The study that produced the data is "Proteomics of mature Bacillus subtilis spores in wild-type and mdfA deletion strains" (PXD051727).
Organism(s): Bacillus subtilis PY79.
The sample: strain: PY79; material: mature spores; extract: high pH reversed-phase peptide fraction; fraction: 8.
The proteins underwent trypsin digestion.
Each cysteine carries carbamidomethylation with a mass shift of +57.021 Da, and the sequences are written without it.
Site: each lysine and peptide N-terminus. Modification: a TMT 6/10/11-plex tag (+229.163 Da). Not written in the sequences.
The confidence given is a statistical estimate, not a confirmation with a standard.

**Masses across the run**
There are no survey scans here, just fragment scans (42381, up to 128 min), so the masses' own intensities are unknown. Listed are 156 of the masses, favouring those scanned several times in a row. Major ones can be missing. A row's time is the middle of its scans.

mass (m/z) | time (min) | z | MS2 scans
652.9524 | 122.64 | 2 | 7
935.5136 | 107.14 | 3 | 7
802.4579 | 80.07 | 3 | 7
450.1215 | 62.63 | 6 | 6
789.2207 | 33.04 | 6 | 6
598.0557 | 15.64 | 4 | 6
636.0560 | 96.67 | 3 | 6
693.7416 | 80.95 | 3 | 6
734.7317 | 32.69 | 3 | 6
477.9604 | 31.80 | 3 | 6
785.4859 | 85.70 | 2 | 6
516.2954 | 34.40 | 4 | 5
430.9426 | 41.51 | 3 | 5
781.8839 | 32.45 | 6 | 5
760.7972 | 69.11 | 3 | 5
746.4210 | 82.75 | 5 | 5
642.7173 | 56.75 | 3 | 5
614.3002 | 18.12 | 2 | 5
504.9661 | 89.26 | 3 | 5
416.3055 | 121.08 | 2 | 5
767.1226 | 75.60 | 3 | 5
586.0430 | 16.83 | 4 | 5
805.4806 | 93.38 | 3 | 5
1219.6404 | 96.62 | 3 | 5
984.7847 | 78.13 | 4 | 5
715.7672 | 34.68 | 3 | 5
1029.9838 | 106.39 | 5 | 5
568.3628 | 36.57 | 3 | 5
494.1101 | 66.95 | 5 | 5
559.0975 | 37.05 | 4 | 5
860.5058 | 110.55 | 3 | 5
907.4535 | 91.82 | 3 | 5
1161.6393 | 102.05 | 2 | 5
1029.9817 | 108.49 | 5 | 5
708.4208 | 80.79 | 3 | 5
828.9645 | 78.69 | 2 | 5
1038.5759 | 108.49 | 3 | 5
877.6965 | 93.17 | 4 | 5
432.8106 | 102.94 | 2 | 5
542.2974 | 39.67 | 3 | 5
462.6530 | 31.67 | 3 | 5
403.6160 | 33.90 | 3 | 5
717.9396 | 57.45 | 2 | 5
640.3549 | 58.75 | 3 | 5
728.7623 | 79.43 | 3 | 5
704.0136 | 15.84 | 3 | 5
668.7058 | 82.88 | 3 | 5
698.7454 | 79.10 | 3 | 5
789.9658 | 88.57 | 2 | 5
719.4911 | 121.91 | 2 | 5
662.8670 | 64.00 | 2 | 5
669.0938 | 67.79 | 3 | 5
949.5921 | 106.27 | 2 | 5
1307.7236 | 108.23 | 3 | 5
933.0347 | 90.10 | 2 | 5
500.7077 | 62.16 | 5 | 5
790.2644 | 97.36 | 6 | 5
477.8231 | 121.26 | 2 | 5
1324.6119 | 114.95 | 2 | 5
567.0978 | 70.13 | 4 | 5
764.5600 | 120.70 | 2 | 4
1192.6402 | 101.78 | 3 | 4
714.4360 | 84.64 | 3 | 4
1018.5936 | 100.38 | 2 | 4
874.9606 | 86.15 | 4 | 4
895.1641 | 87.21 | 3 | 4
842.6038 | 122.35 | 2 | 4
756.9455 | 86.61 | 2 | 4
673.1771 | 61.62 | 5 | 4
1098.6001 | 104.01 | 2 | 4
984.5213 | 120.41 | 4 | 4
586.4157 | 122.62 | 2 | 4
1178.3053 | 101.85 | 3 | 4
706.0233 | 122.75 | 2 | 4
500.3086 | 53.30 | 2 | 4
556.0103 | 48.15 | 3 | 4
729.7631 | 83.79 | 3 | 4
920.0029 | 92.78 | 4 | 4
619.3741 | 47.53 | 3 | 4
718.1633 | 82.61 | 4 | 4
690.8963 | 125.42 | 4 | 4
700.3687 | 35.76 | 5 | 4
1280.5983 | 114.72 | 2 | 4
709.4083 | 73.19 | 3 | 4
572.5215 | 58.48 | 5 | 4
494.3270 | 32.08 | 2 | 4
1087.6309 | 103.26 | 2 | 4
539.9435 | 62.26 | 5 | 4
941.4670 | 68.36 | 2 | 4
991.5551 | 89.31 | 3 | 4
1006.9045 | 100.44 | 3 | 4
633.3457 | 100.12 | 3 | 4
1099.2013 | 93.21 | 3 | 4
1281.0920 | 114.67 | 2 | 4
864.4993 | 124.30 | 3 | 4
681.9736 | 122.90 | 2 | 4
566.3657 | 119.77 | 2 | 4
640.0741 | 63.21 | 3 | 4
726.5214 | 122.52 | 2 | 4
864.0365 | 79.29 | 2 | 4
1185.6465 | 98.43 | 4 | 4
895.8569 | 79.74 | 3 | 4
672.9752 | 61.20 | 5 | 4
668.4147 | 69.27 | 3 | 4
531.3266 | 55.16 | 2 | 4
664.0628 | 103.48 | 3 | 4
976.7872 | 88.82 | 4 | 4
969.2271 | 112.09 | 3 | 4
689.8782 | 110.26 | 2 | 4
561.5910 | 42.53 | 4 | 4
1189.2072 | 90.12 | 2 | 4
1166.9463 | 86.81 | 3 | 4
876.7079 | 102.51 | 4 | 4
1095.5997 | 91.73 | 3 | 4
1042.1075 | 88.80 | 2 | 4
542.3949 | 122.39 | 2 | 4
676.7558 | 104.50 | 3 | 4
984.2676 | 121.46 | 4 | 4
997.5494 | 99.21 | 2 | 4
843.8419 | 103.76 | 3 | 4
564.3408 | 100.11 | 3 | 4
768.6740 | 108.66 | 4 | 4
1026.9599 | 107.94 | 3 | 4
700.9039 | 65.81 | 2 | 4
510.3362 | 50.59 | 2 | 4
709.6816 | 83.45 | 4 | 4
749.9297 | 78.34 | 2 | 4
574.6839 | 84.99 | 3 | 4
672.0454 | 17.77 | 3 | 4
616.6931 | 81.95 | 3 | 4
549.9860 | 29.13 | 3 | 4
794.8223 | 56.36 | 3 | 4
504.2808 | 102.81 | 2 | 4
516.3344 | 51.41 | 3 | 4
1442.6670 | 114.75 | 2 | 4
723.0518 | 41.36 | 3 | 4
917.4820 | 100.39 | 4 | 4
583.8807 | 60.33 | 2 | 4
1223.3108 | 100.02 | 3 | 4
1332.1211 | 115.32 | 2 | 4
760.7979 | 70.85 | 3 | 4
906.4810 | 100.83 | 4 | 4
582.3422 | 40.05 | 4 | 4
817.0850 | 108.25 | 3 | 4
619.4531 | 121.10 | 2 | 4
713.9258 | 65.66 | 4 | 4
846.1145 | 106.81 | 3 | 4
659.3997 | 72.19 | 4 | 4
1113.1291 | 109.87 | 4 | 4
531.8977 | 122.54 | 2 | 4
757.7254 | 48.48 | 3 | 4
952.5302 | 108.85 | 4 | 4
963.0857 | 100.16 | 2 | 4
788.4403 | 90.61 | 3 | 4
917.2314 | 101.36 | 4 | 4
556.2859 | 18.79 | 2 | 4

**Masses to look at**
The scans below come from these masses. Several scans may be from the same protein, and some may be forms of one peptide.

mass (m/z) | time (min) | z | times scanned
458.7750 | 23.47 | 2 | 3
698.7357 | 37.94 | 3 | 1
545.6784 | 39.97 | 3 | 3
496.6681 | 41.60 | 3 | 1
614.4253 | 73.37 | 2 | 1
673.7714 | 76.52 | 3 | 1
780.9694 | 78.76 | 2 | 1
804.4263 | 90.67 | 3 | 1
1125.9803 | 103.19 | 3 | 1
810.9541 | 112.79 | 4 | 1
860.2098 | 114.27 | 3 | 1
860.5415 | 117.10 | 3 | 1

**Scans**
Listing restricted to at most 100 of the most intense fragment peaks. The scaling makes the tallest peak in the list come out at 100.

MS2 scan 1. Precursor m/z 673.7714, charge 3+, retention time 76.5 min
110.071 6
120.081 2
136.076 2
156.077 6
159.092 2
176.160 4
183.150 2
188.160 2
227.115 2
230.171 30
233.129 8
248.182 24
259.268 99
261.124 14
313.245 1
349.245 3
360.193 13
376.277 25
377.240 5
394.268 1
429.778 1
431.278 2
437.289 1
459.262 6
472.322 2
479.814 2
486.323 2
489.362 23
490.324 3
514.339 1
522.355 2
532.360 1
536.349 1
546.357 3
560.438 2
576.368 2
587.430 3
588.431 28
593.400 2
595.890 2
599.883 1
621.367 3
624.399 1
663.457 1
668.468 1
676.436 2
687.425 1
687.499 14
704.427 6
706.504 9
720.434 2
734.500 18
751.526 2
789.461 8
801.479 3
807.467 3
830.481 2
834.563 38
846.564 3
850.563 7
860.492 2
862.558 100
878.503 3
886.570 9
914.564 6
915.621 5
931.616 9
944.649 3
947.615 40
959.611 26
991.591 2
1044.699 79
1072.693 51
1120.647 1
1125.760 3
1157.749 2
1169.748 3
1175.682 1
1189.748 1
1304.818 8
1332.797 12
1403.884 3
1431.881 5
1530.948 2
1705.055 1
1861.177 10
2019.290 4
Candidates, best first:
  FKQPIPYVVIK - 0.99
Assignments: imm. F (120.081); imm. Y (136.076); whole tag (230.171); PY-CO internal (233.129); PY internal (261.124); a1 (349.245); PYV internal (360.193); y1 (376.277); b1 (377.240); PYVV internal (459.262); KQ internal (486.323); y2 (489.362); b6-H2O++ (576.368); y3 (588.431); y4 (687.499); a2 (706.504); b2 (734.500); a3 (834.563); y5 (850.563); b3 (862.558); a4 (931.616); y6 (947.615); b4 (959.611); a5 (1044.699); b5 (1072.693); y8 (1157.749); b6 (1169.748); a8 (1403.884); b8 (1431.881); b9 (1530.948)

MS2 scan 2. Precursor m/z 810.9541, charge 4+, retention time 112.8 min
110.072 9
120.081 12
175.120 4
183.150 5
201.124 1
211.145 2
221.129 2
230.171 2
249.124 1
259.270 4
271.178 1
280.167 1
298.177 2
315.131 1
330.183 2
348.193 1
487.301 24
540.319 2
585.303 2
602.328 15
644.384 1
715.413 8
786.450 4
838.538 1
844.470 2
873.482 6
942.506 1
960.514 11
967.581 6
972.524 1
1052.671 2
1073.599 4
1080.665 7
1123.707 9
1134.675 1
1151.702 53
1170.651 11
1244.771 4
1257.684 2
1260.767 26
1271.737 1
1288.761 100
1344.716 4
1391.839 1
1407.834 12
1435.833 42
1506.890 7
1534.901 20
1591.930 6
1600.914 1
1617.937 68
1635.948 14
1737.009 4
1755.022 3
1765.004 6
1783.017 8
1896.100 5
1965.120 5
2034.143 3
Candidates, best first:
  LIRPEEIAHFVTFLSSPLSSAIN(deam)GAALR as its M+1 isotope - 0.90
Assignments: imm. H (110.072); imm. F (120.081); y1 (175.120); PL-CO internal (183.150); VT internal (201.124); PL internal (211.145); TF-CO internal (221.129); whole tag (230.171); TF internal (249.124); y2-NH3 (271.178); SPL-H2O internal (280.167); SPL internal (298.177); N(deam)GAA internal (315.131); FVT-H2O internal (330.183); FVT internal (348.193); y5 (487.301); y6-NH3 (585.303); y6 (602.328); y7 (715.413); y8 (786.450); b5 (838.538); y9 (873.482); y10-H2O (942.506); y10 (960.514); b6 (967.581); a7 (1052.671); y11 (1073.599); b7 (1080.665); a8 (1123.707); b8-NH3 (1134.675); b8 (1151.702); y12 (1170.651); y13 (1257.684); a9 (1260.767); b9-NH3 (1271.737); b9 (1288.761); y14 (1344.716); a10 (1407.834); b10 (1435.833); b11 (1534.901); b12-H2O (1617.937); b12 (1635.948); a13 (1755.022); b13-H2O (1765.004); b13 (1783.017); b14 (1896.100); b15-H2O (1965.120)

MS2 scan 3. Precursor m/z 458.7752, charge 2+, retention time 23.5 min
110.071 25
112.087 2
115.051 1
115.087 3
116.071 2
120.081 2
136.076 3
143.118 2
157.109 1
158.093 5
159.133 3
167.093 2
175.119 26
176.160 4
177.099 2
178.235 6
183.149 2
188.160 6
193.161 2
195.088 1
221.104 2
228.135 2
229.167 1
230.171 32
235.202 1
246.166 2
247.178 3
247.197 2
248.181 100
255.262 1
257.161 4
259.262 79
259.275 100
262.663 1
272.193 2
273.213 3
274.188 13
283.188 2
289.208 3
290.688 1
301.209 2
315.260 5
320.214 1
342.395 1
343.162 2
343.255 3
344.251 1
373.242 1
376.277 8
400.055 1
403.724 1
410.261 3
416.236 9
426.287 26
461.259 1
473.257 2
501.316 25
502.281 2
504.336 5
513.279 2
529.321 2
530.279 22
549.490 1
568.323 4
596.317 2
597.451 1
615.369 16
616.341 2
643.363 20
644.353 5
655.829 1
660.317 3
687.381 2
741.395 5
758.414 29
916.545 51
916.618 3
Candidates, best first:
  ADGGLVR - 0.99
Assignments: imm. R-NH3 (112.087); y1-H2O (157.109); y1-NH3 (158.093); y1 (175.119); whole tag (230.171); y2-NH3 (257.161); a1 (273.213); y2 (274.188); b1 (301.209); b2 (416.236); y4-H2O (426.287); b3 (473.257); y5 (501.316); a4 (502.281); b4 (530.279); a5 (615.369); y6 (616.341); b5 (643.363); precursor (916.545)

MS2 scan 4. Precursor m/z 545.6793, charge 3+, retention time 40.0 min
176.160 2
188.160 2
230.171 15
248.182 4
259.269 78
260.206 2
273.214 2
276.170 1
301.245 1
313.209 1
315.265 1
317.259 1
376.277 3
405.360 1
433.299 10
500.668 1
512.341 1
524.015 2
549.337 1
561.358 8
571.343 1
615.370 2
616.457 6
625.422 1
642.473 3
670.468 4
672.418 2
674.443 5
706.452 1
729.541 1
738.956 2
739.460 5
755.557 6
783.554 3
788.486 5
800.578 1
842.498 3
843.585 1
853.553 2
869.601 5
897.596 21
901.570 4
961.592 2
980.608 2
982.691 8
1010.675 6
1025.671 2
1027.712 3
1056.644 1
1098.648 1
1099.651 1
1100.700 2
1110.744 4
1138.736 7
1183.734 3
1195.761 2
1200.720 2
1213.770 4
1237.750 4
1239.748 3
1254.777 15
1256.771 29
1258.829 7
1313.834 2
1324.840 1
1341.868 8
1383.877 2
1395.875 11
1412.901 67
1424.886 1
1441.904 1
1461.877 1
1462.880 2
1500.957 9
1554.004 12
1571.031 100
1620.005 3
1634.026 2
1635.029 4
Candidates, best first:
  M(ox)KLNLQGK - 0.90
Assignments: whole tag (230.171); y1 (376.277); y2 (433.299); y3 (561.358); b2-CH4SO (670.468); y4 (674.443); b3-CH4SO (783.554); y5 (788.486); b4-CH4SO (897.596); y6 (901.570); b4 (961.592); b5-CH4SO (1010.675); b6-CH4SO (1138.736); b7-CH4SO (1195.761); y7 (1258.829); precursor (1635.029)

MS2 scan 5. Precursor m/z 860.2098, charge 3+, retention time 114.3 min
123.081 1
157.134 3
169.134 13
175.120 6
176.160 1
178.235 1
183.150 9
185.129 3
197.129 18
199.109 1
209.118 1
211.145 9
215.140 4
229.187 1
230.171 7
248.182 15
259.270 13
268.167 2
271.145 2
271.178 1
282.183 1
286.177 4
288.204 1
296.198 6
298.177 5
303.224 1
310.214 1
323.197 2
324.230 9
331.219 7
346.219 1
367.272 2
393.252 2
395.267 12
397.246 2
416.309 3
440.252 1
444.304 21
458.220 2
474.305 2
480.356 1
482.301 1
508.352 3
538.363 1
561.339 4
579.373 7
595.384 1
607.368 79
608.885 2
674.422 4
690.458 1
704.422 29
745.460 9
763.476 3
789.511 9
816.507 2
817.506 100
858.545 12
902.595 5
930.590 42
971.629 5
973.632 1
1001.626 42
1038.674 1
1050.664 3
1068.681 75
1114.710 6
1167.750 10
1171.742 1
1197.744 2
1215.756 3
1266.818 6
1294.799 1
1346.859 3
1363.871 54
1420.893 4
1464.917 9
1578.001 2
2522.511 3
Candidates, best first:
  TLYPLLAITPVVPIIAISSVLR - 0.99
Assignments: LA-CO internal (157.134); PV-CO internal (169.134); y1 (175.120); PL-CO internal (183.150); LA internal (185.129); PV internal (197.129); TP internal (199.109); PL internal (211.145); IT internal (215.140); whole tag (230.171); AIT-H2O internal (268.167); y2-NH3 (271.178); AIT internal (286.177); y2 (288.204); PVV internal (296.198); TPV internal (298.177); a1 (303.224); VPI internal (310.214); PLL internal (324.230); b1 (331.219); PVVP internal (393.252); PLLA internal (395.267); TPVV internal (397.246); a2 (416.309); b2 (444.304); y4 (474.305); PLLAI internal (508.352); y5 (561.339); a3 (579.373); PIIAIS internal (595.384); b3 (607.368); y6 (674.422); b4 (704.422); y7 (745.460); y15++ (789.511); y16-NH3++ (816.507); b5 (817.506); y8 (858.545); a6 (902.595); b6 (930.590); y9 (971.629); a7 (973.632); b7 (1001.626); y10-H2O (1050.664); y10 (1068.681); b8 (1114.710); y11 (1167.750); b9-H2O (1197.744); b9 (1215.756); y12 (1266.818); b10-H2O (1294.799); y13 (1363.871); y14 (1464.917); y15 (1578.001)

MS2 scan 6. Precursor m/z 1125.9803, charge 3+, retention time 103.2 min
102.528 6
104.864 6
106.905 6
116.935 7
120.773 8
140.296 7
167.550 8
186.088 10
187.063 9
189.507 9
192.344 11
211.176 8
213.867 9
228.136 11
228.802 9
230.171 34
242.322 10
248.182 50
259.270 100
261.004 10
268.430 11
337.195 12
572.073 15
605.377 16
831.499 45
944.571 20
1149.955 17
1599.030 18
Candidates, best first: unknown

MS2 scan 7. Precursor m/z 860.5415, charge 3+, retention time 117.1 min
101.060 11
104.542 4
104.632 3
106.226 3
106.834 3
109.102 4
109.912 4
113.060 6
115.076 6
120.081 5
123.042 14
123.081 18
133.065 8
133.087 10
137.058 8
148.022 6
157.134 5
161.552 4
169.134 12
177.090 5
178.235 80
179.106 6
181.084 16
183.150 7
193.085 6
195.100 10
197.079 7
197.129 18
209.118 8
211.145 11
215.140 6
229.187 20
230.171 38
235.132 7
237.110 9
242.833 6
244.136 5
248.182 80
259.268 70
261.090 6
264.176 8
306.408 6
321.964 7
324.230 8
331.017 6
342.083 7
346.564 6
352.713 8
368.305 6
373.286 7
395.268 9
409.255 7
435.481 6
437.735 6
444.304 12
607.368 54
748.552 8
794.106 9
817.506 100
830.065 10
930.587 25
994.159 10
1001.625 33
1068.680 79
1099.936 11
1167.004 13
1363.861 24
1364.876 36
Candidates, best first:
  TLYPLLAITPVVPIIAISSVLR as its M+1 isotope - 0.80
Assignments: whole tag (230.171); PLL internal (324.230); PLLA internal (395.268); b2 (444.304); b3 (607.368); b5 (817.506); b6 (930.587); b7 (1001.625); y10 (1068.680); y13 (1363.861); y13 iso1 (1364.876)

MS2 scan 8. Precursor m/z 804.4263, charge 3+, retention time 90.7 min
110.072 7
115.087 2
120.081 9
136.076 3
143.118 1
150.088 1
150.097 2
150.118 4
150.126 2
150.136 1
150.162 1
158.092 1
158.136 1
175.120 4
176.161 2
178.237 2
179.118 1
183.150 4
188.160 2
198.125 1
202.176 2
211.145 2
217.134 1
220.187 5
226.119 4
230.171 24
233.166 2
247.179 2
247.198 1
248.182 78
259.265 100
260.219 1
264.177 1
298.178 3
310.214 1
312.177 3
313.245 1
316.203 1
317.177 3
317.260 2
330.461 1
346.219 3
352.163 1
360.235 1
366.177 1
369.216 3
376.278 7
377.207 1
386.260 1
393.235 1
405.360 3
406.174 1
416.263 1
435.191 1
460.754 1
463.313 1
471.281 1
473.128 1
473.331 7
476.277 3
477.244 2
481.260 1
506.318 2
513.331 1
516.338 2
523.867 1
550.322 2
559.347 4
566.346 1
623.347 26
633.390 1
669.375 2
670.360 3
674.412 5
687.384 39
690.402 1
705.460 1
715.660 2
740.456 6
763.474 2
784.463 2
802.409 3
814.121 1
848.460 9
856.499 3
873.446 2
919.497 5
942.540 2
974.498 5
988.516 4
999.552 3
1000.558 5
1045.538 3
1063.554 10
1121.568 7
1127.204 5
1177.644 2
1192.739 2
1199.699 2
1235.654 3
Candidates, best first:
  M(ox)VFPQASGILFTADPITSNR as its M+1 isotope - 0.99
Assignments: imm. F (120.081); y1-NH3 (158.092); y1 (175.120); whole tag (230.171); b1 (377.207); FTAD internal (435.191); b2 (476.277); y4 (477.244); b3-CH4SO (559.347); b3 (623.347); y6-H2O (669.375); y6-NH3 (670.360); y6 (687.384); b5-CH4SO (784.463); y7 (802.409); b5 (848.460); y8 (873.446); b6 (919.497); y9 (974.498); b7-H2O (988.516); b8-CH4SO (999.552); b8-CH4SO iso1 (1000.558); b8-H2O (1045.538); b8 (1063.554); y10 (1121.568)

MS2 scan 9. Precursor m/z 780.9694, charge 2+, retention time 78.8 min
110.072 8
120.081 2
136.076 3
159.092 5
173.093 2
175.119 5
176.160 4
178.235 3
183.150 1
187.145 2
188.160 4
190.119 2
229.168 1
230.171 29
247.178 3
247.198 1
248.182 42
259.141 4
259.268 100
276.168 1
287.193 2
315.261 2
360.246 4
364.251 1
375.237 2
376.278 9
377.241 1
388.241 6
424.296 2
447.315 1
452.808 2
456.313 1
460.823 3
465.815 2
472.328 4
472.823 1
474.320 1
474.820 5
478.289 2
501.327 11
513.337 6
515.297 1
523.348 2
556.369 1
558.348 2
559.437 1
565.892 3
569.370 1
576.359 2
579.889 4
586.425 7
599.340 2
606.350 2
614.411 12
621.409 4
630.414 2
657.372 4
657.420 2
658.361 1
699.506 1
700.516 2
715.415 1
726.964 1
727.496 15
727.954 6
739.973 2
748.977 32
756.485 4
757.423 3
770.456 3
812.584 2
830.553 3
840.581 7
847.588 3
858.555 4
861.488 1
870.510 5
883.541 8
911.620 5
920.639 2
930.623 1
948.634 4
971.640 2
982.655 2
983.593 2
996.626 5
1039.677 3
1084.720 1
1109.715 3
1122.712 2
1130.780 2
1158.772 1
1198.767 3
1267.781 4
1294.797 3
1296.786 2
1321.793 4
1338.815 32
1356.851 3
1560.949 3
Candidates, best first:
  GTLILIAAGM(ox)VTR - 0.99
Assignments: y1 (175.119); whole tag (230.171); y2-NH3 (259.141); y2 (276.168); b1 (287.193); a2 (360.246); y3 (375.237); b2 (388.241); b3 (501.327); y5-CH4SO (515.297); b4 (614.411); y7-CH4SO (657.372); b5 (727.496); precursor-CH4SO++ (748.977); y8-CH4SO (770.456); a6 (812.584); b6 (840.581); y9-CH4SO (883.541); b7 (911.620); b8 (982.655); y10-CH4SO (996.626); b9 (1039.677); y11-CH4SO (1109.715); b10-CH4SO (1122.712); b11-H2O (1267.781); precursor (1560.949)

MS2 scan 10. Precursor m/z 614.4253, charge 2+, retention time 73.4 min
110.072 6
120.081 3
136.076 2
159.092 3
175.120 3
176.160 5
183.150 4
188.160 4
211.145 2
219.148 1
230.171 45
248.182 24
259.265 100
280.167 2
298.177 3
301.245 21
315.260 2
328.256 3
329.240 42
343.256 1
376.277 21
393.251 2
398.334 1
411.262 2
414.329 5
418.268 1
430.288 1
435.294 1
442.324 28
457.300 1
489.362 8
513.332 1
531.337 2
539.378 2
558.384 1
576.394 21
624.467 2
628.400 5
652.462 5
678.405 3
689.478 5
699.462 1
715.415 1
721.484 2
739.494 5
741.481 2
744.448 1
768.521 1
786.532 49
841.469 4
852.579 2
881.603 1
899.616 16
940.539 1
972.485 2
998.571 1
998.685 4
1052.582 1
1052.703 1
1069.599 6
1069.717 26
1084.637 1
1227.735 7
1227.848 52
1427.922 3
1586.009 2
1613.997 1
Candidates, best first:
  VLPISIK - 0.50
  VLPISLK - 0.50
The sequence fits with Ile and with Leu.
Assignments (best match): LP-CO internal (183.150); LP internal (211.145); whole tag (230.171); PIS-H2O internal (280.167); PIS internal (298.177); a1 (301.245); b1 (329.240); y1 (376.277); LPIS internal (411.262); a2 (414.329); b2 (442.324); y2 (489.362); b3 (539.378); y3-H2O (558.384); y3 (576.394); a4 (624.467); b4 (652.462); y4 (689.478); b5-H2O (721.484); b5 (739.494); y5-H2O (768.521); y5 (786.532); b6 (852.579); y6-H2O (881.603); y6 (899.616); precursor (1227.848)

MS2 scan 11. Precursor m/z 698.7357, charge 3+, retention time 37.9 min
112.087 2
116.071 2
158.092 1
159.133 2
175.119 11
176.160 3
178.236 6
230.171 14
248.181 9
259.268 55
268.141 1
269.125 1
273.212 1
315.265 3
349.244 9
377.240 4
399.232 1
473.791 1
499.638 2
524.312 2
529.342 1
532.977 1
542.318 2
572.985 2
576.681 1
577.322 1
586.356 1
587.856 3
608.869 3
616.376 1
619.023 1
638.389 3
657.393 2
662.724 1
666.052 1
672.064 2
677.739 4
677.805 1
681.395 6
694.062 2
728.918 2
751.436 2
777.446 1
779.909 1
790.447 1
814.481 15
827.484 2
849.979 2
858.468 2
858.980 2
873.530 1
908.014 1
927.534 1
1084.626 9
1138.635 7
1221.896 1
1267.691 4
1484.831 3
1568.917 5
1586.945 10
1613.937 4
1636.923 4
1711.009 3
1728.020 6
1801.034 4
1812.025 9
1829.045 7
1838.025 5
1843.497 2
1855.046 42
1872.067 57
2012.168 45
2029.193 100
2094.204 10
Candidates, best first:
  FM(ox)KENRPTSIIQR - 0.80
Assignments: imm. R-NH3 (112.087); y1-NH3 (158.092); y1 (175.119); whole tag (230.171); a1 (349.244); b1 (377.240); y3-NH3 (399.232); y11+++ (524.312); y4 (529.342); y5 (616.376); y11-NH3++ (777.446); y7 (814.481); y9 (1084.626); b11-CH4SO (1728.020); precursor (2094.204)

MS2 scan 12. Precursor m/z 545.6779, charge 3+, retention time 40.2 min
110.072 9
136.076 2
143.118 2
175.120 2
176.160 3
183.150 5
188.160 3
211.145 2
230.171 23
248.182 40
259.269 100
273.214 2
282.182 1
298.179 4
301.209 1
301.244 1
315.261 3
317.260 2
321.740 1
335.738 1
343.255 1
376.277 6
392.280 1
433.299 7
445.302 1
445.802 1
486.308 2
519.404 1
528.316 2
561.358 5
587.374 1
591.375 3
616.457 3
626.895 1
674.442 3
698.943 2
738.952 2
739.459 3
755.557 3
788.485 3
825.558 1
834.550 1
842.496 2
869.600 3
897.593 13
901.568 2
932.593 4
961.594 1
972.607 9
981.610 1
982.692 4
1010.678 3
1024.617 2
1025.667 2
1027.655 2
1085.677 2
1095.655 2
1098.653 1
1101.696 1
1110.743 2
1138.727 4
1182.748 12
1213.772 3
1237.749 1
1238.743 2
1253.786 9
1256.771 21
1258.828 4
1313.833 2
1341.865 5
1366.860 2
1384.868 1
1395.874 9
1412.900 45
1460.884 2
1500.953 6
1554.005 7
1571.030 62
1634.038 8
The same precursor as scan 4 and at about the same time. The peaks in common include that scan's b4, y1, y2, y3, y4, y5, y6 and y7.
Candidates, best first:
  M(ox)KLNLQGK - 0.90
Assignments: whole tag (230.171); y1 (376.277); y2 (433.299); y3 (561.358); y4 (674.442); y5 (788.485); b4-CH4SO (897.593); y6 (901.568); b4 (961.594); b5-CH4SO (1010.678); y7 (1258.828)

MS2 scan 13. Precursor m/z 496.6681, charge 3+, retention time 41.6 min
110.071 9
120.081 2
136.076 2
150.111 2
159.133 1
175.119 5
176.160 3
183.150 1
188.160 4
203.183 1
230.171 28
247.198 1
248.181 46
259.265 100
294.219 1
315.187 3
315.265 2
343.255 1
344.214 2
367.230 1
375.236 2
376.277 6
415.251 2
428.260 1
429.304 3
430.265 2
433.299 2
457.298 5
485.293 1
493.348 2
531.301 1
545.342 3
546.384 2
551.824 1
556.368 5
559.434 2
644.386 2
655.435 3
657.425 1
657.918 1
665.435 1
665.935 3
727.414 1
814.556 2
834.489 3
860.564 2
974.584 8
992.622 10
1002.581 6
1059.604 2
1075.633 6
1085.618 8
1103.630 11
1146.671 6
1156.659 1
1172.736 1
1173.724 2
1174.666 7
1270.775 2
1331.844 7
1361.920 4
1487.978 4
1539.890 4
Candidates, best first:
  KLNLQGK - 0.35
Assignments: whole tag (230.171); b1++ (294.219); y1 (376.277); y2 (433.299); a1 (559.434); y4-NH3 (657.425); b3 (814.556); precursor (1487.978)

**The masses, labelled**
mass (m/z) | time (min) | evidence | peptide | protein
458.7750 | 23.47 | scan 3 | ADGGLVR | yvaG
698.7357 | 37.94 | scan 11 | FM(ox)KENRPTSIIQR (uncertain) | yvaG, if the peptide is right
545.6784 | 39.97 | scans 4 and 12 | M(ox)KLNLQGK | yvaG
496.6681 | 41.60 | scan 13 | KLNLQGK (only a guess) | yvaG, if the peptide is right
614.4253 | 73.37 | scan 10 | VLPISIK (I or L uncertain) | spoVB (or a close relative)
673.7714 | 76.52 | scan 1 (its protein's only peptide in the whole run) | FKQPIPYVVIK | ymaB (rests on one peptide)
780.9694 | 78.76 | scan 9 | GTLILIAAGM(ox)VTR | spoVB
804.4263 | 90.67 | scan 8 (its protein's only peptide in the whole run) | M(ox)VFPQASGILFTADPITSNR as its M+1 isotope | rph (rests on one peptide)
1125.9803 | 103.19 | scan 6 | no label | -
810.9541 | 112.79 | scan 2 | LIRPEEIAHFVTFLSSPLSSAIN(deam)GAALR as its M+1 isotope | yvaG
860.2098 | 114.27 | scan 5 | TLYPLLAITPVVPIIAISSVLR | spoVB
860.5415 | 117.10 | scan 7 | TLYPLLAITPVVPIIAISSVLR as its M+1 isotope (uncertain) | spoVB, if the peptide is right

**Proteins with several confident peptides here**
- Scans 2, 3, 4 and 12: 3 peptides of Uncharacterized oxidoreductase YvaG (yvaG, O32229). These scans cover residues 1-8 and 227-261 of its 264 residues. Scans 11 and 13 may belong here too.
- Scans 5, 9 and 10: 3 peptides of Stage V sporulation protein B (spoVB, Q00758). These scans cover residues 9-21, 120-141 and 439-445 of its 518 residues. 1 of the peptides could also come from a close relative. Scan 7 may belong here too.